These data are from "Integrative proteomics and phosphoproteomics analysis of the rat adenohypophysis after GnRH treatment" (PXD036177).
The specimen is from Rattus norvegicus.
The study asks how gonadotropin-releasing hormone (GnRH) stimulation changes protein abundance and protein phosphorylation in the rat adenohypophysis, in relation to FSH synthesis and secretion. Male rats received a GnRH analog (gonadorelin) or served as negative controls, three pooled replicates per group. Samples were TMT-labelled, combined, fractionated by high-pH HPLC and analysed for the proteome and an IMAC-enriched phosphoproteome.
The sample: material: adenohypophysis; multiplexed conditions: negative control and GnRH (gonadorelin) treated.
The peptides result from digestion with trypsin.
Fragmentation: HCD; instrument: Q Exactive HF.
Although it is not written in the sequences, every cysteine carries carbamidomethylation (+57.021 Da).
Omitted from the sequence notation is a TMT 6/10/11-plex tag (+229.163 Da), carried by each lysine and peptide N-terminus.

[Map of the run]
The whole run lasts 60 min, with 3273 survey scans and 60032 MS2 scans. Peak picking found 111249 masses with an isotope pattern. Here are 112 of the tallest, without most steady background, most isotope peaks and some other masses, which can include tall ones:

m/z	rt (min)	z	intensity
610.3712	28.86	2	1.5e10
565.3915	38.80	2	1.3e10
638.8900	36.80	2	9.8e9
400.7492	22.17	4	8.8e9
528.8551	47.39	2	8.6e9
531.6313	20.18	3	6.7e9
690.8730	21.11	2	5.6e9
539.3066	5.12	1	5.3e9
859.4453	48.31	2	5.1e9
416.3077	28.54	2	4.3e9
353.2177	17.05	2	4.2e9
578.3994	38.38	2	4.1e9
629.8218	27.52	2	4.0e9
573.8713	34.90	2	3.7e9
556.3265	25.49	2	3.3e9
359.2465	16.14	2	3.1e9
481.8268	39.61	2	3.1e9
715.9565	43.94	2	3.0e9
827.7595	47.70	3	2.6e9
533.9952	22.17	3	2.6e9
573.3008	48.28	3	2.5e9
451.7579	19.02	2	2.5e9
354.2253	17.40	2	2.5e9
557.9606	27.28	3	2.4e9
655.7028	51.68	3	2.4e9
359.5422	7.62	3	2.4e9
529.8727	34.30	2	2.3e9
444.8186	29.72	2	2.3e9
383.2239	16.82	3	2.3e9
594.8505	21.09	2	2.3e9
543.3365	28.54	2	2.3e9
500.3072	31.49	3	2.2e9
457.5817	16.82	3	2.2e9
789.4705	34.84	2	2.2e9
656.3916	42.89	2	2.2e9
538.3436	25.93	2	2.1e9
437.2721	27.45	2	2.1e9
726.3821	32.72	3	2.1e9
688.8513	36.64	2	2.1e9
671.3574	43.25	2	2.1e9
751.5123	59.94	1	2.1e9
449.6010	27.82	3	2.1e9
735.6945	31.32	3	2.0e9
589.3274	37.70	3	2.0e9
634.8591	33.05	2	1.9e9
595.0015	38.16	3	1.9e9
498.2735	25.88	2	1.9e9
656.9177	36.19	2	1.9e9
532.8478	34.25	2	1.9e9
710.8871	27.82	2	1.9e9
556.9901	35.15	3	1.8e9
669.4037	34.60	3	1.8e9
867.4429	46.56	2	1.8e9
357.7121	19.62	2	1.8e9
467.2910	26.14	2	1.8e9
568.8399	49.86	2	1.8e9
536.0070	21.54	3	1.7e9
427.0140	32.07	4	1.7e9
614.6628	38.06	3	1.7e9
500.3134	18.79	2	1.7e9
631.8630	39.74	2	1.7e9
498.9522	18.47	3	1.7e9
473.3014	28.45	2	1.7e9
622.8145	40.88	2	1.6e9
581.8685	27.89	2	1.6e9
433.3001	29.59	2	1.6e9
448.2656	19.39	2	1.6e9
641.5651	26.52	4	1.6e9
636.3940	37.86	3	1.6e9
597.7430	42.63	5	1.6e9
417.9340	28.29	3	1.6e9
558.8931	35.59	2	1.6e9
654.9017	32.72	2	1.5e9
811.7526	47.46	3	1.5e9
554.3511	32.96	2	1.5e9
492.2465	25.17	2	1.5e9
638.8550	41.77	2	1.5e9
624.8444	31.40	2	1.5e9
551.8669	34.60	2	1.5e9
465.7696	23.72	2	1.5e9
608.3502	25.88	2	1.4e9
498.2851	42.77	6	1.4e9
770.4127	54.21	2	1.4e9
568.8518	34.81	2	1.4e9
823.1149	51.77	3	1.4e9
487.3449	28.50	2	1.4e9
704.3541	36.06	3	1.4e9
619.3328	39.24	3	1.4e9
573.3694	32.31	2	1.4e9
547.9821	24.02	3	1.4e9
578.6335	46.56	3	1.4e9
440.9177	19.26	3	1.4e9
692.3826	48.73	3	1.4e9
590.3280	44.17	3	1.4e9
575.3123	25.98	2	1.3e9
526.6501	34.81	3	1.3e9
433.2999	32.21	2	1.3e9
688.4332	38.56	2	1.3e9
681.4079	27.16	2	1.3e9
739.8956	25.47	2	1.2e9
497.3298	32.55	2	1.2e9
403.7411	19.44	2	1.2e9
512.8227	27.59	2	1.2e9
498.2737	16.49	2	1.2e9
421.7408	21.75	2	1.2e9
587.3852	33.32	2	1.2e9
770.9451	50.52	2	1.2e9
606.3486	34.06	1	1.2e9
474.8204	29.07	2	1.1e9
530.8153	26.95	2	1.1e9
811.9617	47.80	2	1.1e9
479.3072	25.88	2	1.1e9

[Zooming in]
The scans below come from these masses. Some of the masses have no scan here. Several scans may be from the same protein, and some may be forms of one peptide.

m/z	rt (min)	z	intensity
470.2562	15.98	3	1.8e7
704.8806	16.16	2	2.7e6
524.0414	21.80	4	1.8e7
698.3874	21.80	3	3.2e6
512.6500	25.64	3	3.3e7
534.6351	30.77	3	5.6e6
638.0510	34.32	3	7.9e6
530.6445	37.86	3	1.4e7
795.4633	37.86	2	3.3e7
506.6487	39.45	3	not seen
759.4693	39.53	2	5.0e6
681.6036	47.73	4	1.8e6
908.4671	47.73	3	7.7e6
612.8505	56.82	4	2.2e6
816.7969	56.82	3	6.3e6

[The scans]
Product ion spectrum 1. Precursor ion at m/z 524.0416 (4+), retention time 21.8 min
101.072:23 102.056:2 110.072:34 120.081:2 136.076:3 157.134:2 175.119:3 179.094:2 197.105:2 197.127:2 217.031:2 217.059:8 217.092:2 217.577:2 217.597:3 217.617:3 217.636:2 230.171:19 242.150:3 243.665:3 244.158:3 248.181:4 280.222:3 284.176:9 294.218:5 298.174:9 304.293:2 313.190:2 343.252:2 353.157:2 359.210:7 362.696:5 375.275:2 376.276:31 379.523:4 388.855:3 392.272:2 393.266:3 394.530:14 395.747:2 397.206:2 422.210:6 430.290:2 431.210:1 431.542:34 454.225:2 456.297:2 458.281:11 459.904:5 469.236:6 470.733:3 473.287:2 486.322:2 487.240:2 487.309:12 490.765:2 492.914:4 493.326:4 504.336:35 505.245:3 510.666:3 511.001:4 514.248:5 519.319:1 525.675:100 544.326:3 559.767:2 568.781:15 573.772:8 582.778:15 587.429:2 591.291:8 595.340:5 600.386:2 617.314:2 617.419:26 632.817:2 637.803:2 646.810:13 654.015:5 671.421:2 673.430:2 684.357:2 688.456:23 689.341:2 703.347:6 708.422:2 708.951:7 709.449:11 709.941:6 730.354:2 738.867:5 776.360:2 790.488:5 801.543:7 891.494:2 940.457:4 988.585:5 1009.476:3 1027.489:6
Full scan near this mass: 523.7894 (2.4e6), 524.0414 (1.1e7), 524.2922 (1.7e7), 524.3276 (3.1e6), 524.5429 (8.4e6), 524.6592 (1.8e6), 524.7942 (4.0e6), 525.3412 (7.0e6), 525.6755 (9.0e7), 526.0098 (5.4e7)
Match: EVHESESHQLALQK (very strong)
Protein: Serine/threonine-protein kinase MRCK beta (Cdc42bpb, Q7TT49)
Labelled peaks: 504.336: y2+, 431.542: b9+++, 110.072: Imm-H, 376.276: y1+, 617.419: y3+, 688.456: y4+, 101.072: Imm-Q, 230.171: intact tag, 582.778: b8++, 646.810: b9++, 487.309: y2-NH3+, 458.281: b2+, 298.174: b3++, 573.772: b8-H2O++, 359.210: b1+, 801.543: y5+, 703.347: b10++, 1027.489: b7+, 469.236: b10+++, 738.867: b11++, 362.696: b4++, 595.340: b3+, 514.248: b7++, 492.914: b11+++, 940.457: b6+, 505.245: b7-H2O++, 470.733: b6++, 388.855: b8+++, 1009.476: b7-H2O+, 244.158: y2-NH3++, 242.150: int. QL, 730.354: b11-NH3++, 486.322: y2-H2O+, 397.206: b5-H2O++, 102.056: Imm-E, 313.190: int. QLA, 353.157: int. SHQ, 430.290: a2+, 637.803: b9-H2O++, 600.386: y3-NH3+

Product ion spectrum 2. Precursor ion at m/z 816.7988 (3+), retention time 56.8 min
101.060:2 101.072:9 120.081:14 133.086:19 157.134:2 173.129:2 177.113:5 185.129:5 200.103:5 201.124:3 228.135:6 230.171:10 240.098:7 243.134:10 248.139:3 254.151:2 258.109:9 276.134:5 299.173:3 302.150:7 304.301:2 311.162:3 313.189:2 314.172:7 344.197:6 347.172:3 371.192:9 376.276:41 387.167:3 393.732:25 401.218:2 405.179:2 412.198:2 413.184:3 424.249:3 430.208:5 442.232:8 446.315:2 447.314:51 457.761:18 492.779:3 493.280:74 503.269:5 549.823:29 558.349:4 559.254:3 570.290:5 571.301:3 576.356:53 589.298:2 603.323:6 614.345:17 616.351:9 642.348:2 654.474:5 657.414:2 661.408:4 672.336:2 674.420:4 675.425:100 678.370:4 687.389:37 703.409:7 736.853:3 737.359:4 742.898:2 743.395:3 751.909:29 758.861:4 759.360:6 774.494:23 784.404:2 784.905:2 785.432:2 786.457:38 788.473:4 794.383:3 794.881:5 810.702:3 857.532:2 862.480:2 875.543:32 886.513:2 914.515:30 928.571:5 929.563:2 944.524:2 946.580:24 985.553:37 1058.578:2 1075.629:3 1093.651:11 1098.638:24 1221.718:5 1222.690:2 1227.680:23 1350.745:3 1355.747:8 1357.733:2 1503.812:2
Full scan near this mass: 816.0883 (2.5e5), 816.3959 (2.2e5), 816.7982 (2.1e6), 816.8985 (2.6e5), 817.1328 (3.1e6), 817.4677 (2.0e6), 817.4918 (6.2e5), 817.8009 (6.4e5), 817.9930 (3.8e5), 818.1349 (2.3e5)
Match: SGELAVQALEQFATVVEAK (very strong)
Protein: Very long-chain specific acyl-CoA dehydrogenase, mitochondrial (Acadvl, P45953)
Labelled peaks: 675.425: y4+, 576.356: y3+, 447.314: y2+, 376.276: y1+, 786.457: b6+, 985.553: b8+, 687.389: b5+, 875.543: y6+, 914.515: b7+, 1098.638: b9+, 946.580: y7+, 774.494: y5+, 1227.680: b10+, 120.081: Imm-F, 1093.651: y8+, 243.134: int. EL, 230.171: intact tag, 258.109: int. EQ, 616.351: b4+, 101.072: Imm-Q, 371.192: int. LEQ, 1355.747: b11+, 442.232: int. QALE, 240.098: int. EQ-H2O, 314.172: int. ELA, 228.135: int. VQ, 185.129: int. LA, 276.134: int. QF, 928.571: y7-H2O+, 200.103: int. QA, 503.269: b3+, 1221.718: y9+, 558.349: y3-H2O+, 248.139: int. QF-CO, 299.173: int. AVQ, 201.124: int. TV, 347.172: int. QFA, 387.167: int. EQF-H2O, 1350.745: y10+, 1075.629: y8-H2O+, 157.134: int. LA-CO, 405.179: int. EQF, 313.189: int. QAL, 657.414: y4-H2O+, 857.532: y6-H2O+, 173.129: int. TV-CO

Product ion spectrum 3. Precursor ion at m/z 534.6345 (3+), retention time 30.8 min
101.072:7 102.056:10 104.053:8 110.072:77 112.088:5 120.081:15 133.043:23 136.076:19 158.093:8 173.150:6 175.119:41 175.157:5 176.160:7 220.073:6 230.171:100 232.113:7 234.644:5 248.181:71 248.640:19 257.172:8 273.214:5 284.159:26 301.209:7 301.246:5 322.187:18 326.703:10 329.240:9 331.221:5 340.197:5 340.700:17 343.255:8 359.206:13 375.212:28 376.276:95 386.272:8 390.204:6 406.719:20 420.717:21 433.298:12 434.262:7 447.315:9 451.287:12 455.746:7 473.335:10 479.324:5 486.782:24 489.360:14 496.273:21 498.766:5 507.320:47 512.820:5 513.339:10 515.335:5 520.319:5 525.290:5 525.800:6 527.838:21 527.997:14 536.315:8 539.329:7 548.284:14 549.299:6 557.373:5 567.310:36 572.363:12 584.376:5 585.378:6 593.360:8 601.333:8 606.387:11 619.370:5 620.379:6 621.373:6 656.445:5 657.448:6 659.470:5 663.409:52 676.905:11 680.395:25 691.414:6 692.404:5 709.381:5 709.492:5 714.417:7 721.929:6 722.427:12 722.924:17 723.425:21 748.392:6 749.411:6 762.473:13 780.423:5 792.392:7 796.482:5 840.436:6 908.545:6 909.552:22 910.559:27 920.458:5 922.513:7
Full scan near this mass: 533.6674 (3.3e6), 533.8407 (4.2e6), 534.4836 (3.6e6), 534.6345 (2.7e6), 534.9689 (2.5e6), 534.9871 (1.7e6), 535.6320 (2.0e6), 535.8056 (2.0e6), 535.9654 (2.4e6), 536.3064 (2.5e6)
Match: Q[+0.9840]HALCVGVMK (very strong)
Protein: Malignant T-cell-amplified sequence 1 (Mcts1, Q4G009)
Labelled peaks: 230.171: intact tag, 376.276: y1+, 110.072: Imm-H, 663.409: y4+, 507.320: y2+, 567.310: b3+, 284.159: b3++, 680.395: b4+, 133.043: Imm-C(cam), 420.717: b5++, 496.273: b2+, 248.640: b2++, 322.187: int. HAL, 340.700: b4++, 762.473: y5+, 606.387: y3+, 104.053: Imm-M, 922.513: y6+, 549.299: b3-H2O+, 331.221: a1+, 498.766: b7++

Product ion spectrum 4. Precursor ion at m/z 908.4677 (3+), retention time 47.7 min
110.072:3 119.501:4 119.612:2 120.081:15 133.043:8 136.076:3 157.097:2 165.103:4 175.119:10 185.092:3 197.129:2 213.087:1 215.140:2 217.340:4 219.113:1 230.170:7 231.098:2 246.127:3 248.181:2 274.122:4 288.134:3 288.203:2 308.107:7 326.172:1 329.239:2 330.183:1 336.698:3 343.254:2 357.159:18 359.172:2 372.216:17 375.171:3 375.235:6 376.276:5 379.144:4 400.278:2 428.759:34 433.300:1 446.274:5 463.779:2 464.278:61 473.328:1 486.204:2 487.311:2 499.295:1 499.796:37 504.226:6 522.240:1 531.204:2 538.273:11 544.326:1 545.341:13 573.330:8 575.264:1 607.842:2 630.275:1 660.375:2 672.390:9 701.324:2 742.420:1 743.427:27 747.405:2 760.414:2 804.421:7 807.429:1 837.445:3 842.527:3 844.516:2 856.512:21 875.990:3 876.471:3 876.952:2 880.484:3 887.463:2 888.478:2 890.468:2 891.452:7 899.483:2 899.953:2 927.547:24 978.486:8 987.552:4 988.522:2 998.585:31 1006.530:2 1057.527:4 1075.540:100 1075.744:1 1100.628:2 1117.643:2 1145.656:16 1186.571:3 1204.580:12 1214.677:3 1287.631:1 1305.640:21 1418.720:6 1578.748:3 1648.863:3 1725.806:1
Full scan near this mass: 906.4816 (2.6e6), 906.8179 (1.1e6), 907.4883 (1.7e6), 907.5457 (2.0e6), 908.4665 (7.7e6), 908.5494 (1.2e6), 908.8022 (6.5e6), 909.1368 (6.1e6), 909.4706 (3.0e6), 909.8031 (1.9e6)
Match: VASGQALAAFCLTEPSSGSDVASIR (very strong)
Protein: Very long-chain specific acyl-CoA dehydrogenase, mitochondrial (Acadvl, P45953)
Labelled peaks: 1075.540: y11+, 998.585: b9+, 743.427: b6+, 927.547: b8+, 856.512: b7+, 1305.640: y13+, 357.159: int. CLT-H2O, 1145.656: b10+, 120.081: Imm-F, 545.341: y5+, 1204.580: y12+, 538.273: y11++, 175.119: y1+, 672.390: b5+, 133.043: Imm-C(cam), 978.486: y10+, 891.452: y9+, 308.107: int. FC, 230.170: intact tag, 804.421: y8+, 1418.720: y14+, 375.235: y3+, 446.274: y4+, 1057.527: y11-H2O+, 274.122: int. CL, 379.144: int. AFC, 1648.863: b14+, 246.127: int. CL-CO, 1578.748: y15+, 375.171: int. CLT, 185.092: int. PS, 1186.571: y12-H2O+, 197.129: int. LT-H2O, 531.204: int. PSSGSD, 660.375: y6+, 400.278: b2+, 288.203: y2+, 747.405: y7+, 487.311: b3+, 329.239: b1+, 157.097: int. PS-CO, 231.098: int. TE, 215.140: int. LT, 544.326: b4+, 522.240: int. FCLT, 1725.806: y16+, 213.087: int. TE-H2O, 219.113: int. AF, 1287.631: y13-H2O+

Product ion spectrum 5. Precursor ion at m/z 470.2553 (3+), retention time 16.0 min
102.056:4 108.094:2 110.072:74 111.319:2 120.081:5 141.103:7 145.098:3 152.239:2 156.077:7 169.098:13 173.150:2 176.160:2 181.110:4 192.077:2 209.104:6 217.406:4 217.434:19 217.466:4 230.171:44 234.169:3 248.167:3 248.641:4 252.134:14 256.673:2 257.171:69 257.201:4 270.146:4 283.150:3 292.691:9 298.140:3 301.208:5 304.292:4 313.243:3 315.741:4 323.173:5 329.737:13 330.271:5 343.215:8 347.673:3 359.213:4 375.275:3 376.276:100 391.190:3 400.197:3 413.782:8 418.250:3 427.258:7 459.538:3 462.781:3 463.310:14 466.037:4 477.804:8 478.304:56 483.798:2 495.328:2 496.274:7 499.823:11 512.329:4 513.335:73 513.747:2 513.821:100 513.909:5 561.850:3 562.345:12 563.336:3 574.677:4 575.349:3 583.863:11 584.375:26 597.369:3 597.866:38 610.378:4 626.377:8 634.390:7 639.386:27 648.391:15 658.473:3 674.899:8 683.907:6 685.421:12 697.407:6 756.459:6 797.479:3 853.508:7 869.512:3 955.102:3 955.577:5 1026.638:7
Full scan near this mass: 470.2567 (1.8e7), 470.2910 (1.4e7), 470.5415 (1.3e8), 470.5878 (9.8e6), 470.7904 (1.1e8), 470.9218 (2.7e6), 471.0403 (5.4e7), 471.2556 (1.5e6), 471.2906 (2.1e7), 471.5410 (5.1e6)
Match: EHSESFSK (very strong)
Protein: Serine/threonine-protein kinase MRCK beta (Cdc42bpb, Q7TT49)
Labelled peaks: 376.276: y1+, 110.072: Imm-H, 230.171: intact tag, 463.310: y2+, 496.274: b2+, 697.407: y4+, 120.081: Imm-F, 102.056: Imm-E, 610.378: y3+, 359.213: b1+, 248.641: b2++, 400.197: b5++, 347.673: b4-H2O++, 391.190: b5-H2O++, 283.150: b3-H2O++

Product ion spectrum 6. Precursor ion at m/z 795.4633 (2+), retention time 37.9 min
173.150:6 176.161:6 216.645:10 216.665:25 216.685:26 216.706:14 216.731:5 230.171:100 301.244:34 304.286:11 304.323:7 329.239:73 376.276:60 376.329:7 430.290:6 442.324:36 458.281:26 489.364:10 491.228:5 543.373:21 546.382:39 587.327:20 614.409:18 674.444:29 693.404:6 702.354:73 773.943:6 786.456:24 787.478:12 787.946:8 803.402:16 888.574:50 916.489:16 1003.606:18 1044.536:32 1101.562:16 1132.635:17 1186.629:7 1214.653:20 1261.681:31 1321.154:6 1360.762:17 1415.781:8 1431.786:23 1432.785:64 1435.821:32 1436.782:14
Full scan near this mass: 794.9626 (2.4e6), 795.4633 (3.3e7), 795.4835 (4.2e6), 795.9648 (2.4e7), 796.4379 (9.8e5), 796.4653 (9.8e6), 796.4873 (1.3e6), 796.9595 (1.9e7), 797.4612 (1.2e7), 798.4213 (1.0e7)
Match: VEEDTLQGLK (very strong)
Protein: Very long-chain specific acyl-CoA dehydrogenase, mitochondrial (Acadvl, P45953)
Labelled peaks: 230.171: intact tag, 329.239: b1+, 702.354: b4+, 376.276: y1+, 888.574: y6+, 546.382: y3+, 301.244: a1+, 1044.536: b7+, 1261.681: y9+, 674.444: y4+, 458.281: b2+, 786.456: precursor-H2O++, 1214.653: b9+, 587.327: b3+, 1003.606: y7+, 1132.635: y8+, 916.489: b6+, 1101.562: b8+, 803.402: b5+, 489.364: y2+, 430.290: a2+

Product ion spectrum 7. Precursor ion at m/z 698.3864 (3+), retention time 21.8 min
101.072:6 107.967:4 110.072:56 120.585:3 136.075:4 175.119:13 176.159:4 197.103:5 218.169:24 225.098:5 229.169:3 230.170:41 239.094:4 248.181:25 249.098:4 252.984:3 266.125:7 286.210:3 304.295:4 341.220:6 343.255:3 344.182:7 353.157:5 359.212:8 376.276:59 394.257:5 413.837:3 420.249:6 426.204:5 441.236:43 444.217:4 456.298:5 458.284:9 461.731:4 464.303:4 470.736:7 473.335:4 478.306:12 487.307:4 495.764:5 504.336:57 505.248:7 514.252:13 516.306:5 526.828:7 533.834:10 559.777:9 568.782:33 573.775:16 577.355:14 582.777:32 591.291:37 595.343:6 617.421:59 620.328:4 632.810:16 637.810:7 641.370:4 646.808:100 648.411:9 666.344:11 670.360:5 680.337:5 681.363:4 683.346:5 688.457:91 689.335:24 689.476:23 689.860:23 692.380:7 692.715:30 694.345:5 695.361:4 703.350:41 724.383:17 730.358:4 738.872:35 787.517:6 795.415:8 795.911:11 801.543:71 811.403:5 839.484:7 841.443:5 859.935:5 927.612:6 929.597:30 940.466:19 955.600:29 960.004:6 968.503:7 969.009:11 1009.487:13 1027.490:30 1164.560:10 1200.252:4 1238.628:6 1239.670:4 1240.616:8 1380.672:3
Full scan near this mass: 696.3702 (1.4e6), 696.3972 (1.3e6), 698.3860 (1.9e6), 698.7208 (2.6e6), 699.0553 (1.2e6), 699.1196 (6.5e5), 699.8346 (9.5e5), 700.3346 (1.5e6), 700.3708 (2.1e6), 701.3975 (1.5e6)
Same neutral mass as scan 1, at another charge and at about the same time. Recurring here: that scan's b9++, b10++, b11++, y1+, y2+, y3+, y4+ and y5+.
Match: EVHESESHQLALQK (very strong)
Protein: Serine/threonine-protein kinase MRCK beta (Cdc42bpb, Q7TT49)
Labelled peaks: 646.808: b9++, 688.457: y4+, 801.543: y5+, 617.421: y3+, 376.276: y1+, 504.336: y2+, 110.072: Imm-H, 703.350: b10++, 230.170: intact tag, 738.872: b11++, 582.777: b8++, 1027.490: b7+, 929.597: y6+, 692.715: precursor-NH3+++, 940.466: b6+, 724.383: b4+, 573.775: b8-H2O++, 577.355: y8++, 1009.487: b7-H2O+, 514.252: b7++, 795.911: b12++ iso1, 1164.560: b8+, 533.834: y7++, 458.284: b2+, 795.415: b12++, 359.212: b1+, 470.736: b6++, 692.380: precursor-H2O+++, 266.125: int. HQ, 505.248: b7-H2O++, 637.810: b9-H2O++, 101.072: Imm-Q, 595.343: b3+, 694.345: b10-H2O++, 811.403: b5+, 197.103: int. SH-CO, 225.098: int. SH, 353.157: int. SHQ, 730.358: b11-NH3++, 487.307: y2-NH3+, 461.731: b6-H2O++

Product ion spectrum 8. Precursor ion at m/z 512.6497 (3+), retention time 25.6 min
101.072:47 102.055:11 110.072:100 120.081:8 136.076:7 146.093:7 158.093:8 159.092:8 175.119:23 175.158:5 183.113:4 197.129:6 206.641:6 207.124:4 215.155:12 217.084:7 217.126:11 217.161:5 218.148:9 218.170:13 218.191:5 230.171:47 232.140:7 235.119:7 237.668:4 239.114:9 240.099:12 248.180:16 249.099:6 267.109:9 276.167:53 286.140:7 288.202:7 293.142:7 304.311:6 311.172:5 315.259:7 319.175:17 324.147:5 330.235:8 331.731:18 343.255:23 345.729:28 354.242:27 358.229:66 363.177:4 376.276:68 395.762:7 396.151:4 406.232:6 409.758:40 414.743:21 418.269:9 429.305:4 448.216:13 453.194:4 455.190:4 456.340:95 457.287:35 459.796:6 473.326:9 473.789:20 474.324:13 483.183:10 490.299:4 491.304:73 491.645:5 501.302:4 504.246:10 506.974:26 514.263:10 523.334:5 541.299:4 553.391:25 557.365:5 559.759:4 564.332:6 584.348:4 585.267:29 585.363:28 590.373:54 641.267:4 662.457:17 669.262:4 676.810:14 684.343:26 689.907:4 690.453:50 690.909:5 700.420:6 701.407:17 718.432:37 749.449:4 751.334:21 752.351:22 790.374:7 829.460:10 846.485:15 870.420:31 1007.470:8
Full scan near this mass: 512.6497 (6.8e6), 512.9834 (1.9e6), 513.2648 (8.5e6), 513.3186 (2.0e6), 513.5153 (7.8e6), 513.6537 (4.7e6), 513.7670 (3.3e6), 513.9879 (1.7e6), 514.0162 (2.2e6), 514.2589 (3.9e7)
Match: ILPHQQVDK (very strong)
Protein: Malignant T-cell-amplified sequence 1 (Mcts1, Q4G009)
Labelled peaks: 110.072: Imm-H, 456.340: b2+, 491.304: y2+, 376.276: y1+, 590.373: y3+, 690.453: b4+, 230.171: intact tag, 101.072: Imm-Q, 409.758: b5++, 718.432: y4+, 345.729: b4++, 506.974: precursor-NH3+++, 553.391: b3+, 343.255: b1+, 414.743: y5-H2O++, 473.789: b6++, 701.407: y4-NH3+, 662.457: a4+, 846.485: y5+, 829.460: y5-NH3+, 315.259: a1+, 235.119: int. PH, 700.420: y4-H2O+, 207.124: int. PH-CO, 363.177: int. PHQ

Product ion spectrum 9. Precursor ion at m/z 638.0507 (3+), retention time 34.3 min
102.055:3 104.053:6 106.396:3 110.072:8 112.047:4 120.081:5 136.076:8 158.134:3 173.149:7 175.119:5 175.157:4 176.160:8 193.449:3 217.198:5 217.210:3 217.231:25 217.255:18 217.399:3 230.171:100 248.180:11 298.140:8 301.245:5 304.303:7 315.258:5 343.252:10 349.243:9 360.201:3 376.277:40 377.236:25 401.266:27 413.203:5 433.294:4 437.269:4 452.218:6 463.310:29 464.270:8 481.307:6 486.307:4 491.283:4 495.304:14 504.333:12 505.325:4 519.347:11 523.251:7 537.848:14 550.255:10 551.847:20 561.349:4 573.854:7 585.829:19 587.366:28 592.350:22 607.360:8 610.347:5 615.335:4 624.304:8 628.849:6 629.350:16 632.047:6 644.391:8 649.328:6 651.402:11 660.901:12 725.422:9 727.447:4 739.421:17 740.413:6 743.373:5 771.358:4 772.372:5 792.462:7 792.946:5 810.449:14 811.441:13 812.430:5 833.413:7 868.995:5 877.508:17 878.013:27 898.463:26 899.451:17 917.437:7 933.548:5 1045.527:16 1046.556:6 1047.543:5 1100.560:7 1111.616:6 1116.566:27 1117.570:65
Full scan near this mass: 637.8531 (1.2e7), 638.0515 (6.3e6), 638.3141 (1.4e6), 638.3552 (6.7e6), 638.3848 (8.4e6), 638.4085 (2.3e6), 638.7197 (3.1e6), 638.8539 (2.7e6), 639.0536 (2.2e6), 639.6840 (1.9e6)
Match: VKDTSLAFESK (very strong)
Protein: Serine/threonine-protein kinase MRCK beta (Cdc42bpb, Q7TT49)
Labelled peaks: 230.171: intact tag, 376.277: y1+, 463.310: y2+, 587.366: b7++, 401.266: b3++, 592.350: y3+, 551.847: b6++, 739.421: y4+, 810.449: y5+, 495.304: b5++, 660.901: b8++, 725.422: b9++, 792.462: y10++, 632.047: precursor-H2O+++, 1111.616: y8+, 120.081: Imm-F, 301.245: a1+, 102.055: Imm-E

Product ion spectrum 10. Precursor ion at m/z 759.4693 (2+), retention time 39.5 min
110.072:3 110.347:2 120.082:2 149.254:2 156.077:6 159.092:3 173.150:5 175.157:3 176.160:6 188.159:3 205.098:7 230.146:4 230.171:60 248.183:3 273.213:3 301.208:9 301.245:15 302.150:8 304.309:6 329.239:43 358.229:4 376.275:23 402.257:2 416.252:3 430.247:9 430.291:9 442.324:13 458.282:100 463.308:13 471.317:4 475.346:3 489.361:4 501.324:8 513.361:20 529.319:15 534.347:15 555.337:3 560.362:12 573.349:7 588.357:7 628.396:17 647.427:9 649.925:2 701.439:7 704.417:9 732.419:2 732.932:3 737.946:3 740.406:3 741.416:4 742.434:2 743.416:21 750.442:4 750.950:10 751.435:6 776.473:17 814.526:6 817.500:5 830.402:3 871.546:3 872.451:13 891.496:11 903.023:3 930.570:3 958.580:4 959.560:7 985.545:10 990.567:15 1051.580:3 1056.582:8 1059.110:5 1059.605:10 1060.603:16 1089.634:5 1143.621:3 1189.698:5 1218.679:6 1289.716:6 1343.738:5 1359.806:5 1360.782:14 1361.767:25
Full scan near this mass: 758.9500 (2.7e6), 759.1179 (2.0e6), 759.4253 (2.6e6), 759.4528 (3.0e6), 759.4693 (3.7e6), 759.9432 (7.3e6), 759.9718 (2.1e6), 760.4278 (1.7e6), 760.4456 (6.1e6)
Match: VTASLLGSPSK (very strong)
Protein: Serine/threonine-protein kinase MRCK beta (Cdc42bpb, Q7TT49)
Labelled peaks: 230.171: intact tag, 329.239: b1+, 376.275: y1+, 301.245: a1+, 463.308: y2+, 560.362: y3+, 750.950: precursor-NH3++, 704.417: y5+, 430.291: b2+, 501.324: b3+, 588.357: b4+, 701.439: b5+, 814.526: b6+, 1189.698: y10+, 817.500: y6+, 958.580: b8+, 871.546: b7+
Apparently also in the isolation window: AEVVDEIASK, charge 2, m/z 759.94; its peaks: 529.319: b3+, 534.347: y3+, 647.427: y4+, 743.416: b5+, 776.473: y5+, 891.496: y6+, 985.545: b7+, 990.567: y7+, 1056.582: b8+, 1089.634: y8+, 1218.679: y9+

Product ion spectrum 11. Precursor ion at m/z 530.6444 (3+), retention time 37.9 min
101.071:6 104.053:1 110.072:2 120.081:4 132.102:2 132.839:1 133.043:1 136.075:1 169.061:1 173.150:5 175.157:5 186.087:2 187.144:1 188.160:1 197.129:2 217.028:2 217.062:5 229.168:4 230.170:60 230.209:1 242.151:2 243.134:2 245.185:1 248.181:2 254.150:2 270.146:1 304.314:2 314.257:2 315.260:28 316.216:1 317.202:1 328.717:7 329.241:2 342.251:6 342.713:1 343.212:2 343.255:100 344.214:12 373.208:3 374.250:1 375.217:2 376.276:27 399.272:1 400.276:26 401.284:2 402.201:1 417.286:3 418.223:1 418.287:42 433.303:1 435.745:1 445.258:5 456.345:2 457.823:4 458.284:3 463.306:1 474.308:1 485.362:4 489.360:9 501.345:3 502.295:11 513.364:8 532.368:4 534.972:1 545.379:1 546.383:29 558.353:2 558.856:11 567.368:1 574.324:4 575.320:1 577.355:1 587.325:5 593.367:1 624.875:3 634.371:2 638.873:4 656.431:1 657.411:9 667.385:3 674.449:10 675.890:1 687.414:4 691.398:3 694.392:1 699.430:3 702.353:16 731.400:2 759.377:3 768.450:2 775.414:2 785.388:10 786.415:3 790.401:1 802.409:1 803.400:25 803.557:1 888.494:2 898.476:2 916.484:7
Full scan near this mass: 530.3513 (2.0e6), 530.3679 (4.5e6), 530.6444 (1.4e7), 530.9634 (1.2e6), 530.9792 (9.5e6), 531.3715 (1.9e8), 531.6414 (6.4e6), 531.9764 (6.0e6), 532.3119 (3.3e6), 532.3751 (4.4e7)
Same neutral mass as scan 6, at another charge and at about the same time. Recurring here: scan 6's b3+, b4+, b5+, b6+, y1+, y2+, y3+ and y4+.
Match: VEEDTLQGLK (very strong)
Protein: Very long-chain specific acyl-CoA dehydrogenase, mitochondrial (Acadvl, P45953)
Labelled peaks: 230.170: intact tag, 546.383: y3+, 376.276: y1+, 803.400: b5+, 702.353: b4+, 785.388: b5-H2O+, 674.449: y4+, 657.411: y4-NH3+, 489.360: y2+, 916.484: b6+, 101.071: Imm-Q, 587.325: b3+, 458.284: b2+, 888.494: a6+, 329.241: b1+, 898.476: b6-H2O+, 245.185: y2++, 656.431: y4-H2O+

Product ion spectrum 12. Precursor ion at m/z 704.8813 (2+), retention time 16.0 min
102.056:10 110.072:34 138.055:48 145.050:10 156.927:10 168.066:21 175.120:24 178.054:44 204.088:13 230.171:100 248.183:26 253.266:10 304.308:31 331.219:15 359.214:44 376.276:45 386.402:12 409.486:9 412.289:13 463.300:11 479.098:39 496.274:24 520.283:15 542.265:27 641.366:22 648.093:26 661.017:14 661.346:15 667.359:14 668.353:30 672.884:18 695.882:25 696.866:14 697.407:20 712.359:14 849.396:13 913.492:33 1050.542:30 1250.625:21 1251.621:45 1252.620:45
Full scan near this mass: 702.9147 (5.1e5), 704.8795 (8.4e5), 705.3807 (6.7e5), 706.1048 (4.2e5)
Same neutral mass as scan 5, at another charge and at about the same time. Recurring here: that scan's b1+, b2+, y1+, y2+ and y4+.
Match: EHSESFSK (very strong)
Protein: Serine/threonine-protein kinase MRCK beta (Cdc42bpb, Q7TT49)
Labelled peaks: 230.171: intact tag, 376.276: y1+, 359.214: b1+, 110.072: Imm-H, 913.492: y6+, 1050.542: y7+, 695.882: precursor-H2O++, 496.274: b2+, 697.407: y4+, 331.219: a1+, 712.359: b4+, 463.300: y2+, 102.056: Imm-E

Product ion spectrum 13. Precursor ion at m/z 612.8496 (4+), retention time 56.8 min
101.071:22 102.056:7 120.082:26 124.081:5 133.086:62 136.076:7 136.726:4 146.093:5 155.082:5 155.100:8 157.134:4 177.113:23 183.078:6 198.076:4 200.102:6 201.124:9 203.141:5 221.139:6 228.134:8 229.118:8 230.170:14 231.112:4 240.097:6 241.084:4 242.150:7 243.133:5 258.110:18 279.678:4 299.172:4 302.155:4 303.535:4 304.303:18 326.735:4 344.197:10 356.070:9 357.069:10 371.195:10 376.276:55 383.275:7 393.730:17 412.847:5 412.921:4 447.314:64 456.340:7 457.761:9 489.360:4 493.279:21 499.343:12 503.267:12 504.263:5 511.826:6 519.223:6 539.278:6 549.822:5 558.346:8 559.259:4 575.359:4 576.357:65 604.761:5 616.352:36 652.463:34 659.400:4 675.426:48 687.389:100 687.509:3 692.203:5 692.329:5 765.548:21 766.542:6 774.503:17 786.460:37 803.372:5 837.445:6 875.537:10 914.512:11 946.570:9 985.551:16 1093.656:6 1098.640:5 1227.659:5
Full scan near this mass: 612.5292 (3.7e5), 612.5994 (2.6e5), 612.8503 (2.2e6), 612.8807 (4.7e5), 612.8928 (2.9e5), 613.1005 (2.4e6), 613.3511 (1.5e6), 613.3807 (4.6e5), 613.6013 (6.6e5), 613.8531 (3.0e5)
The same neutral mass as scan 2, in a different charge state and at about the same time. The peaks in common include that scan's y1+, y2+, y3+, y4+, y5+, y6+, y7+ and y8+.
Match: SGELAVQALEQFATVVEAK (very strong)
Protein: Very long-chain specific acyl-CoA dehydrogenase, mitochondrial (Acadvl, P45953)
Labelled peaks: 687.389: b5+, 576.357: y3+, 447.314: y2+, 376.276: y1+, 675.426: y4+, 786.460: b6+, 616.352: b4+, 120.082: Imm-F, 101.071: Imm-Q, 258.110: int. EQ, 774.503: y5+, 985.551: b8+, 230.170: intact tag, 503.267: b3+, 914.512: b7+, 371.195: int. LEQ, 875.537: y6+, 201.124: int. TV, 946.570: y7+, 228.134: int. VQ, 229.118: int. VE, 558.346: y3-H2O+, 102.056: Imm-E, 240.097: int. EQ-H2O, 1093.656: y8+, 200.102: int. QA, 243.133: int. EL, 1098.640: b9+, 299.172: int. AVQ, 279.678: y3-H2O++

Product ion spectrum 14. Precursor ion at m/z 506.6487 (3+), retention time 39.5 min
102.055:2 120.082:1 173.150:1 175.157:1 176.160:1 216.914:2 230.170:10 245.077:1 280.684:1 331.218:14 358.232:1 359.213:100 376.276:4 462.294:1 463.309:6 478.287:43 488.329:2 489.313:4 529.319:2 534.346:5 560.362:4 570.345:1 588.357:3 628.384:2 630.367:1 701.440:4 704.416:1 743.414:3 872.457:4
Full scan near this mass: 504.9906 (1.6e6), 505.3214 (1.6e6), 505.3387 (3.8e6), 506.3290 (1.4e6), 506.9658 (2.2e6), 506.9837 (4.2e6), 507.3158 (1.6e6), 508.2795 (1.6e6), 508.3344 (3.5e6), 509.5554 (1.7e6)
Same neutral mass as scan 10, at another charge and at about the same time. The peaks in common include that scan's b4+, b5+, y1+, y2+, y3+ and y5+.
Match: VTASLLGSPSK (strong)
Protein: Serine/threonine-protein kinase MRCK beta (Cdc42bpb, Q7TT49)
Labelled peaks: 230.170: intact tag, 463.309: y2+, 376.276: y1+, 701.440: b5+, 560.362: y3+, 588.357: b4+, 280.684: y3++, 704.416: y5+, 570.345: b4-H2O+, 630.367: y4-NH3+
Apparently also in the isolation window: AEVVDEIASK, charge 3, m/z 506.97; its peaks: 529.319: b3+, 534.346: y3+, 628.384: b4+, 743.414: b5+, 872.457: b6+

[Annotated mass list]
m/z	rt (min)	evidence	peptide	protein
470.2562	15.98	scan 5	EHSESFSK	Cdc42bpb
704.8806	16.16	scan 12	EHSESFSK	Cdc42bpb
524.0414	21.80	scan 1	EVHESESHQLALQK	Cdc42bpb
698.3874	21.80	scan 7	EVHESESHQLALQK	Cdc42bpb
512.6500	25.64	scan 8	ILPHQQVDK	Mcts1
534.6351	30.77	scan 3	Q[+0.9840]HALCVGVMK	Mcts1
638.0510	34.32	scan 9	VKDTSLAFESK	Cdc42bpb
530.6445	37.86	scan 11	VEEDTLQGLK	Acadvl
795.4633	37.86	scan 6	VEEDTLQGLK	Acadvl
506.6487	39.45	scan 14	VTASLLGSPSK	Cdc42bpb
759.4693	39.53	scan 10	VTASLLGSPSK	Cdc42bpb
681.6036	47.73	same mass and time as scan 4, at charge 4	VASGQALAAFCLTEPSSGSDVASIR	Acadvl
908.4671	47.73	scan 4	VASGQALAAFCLTEPSSGSDVASIR	Acadvl
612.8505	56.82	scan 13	SGELAVQALEQFATVVEAK	Acadvl
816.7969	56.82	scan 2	SGELAVQALEQFATVVEAK	Acadvl

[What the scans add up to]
- Scans 1, 5, 7, 9, 10, 12 and 14: 4 peptides of Serine/threonine-protein kinase MRCK beta (Cdc42bpb, Q7TT49). These scans cover residues 648-655, 718-731, 900-910 and 1179-1189 of its 1713 residues.
- Scans 2, 4, 6, 11 and 13: 3 peptides of Very long-chain specific acyl-CoA dehydrogenase, mitochondrial (Acadvl, P45953). These scans cover residues 128-137, 205-229 and 532-550 of its 655 residues.
- Scans 3 and 8: 2 peptides of Malignant T-cell-amplified sequence 1 (Mcts1, Q4G009). These scans cover residues 92-100 and 141-150 of its 182 residues.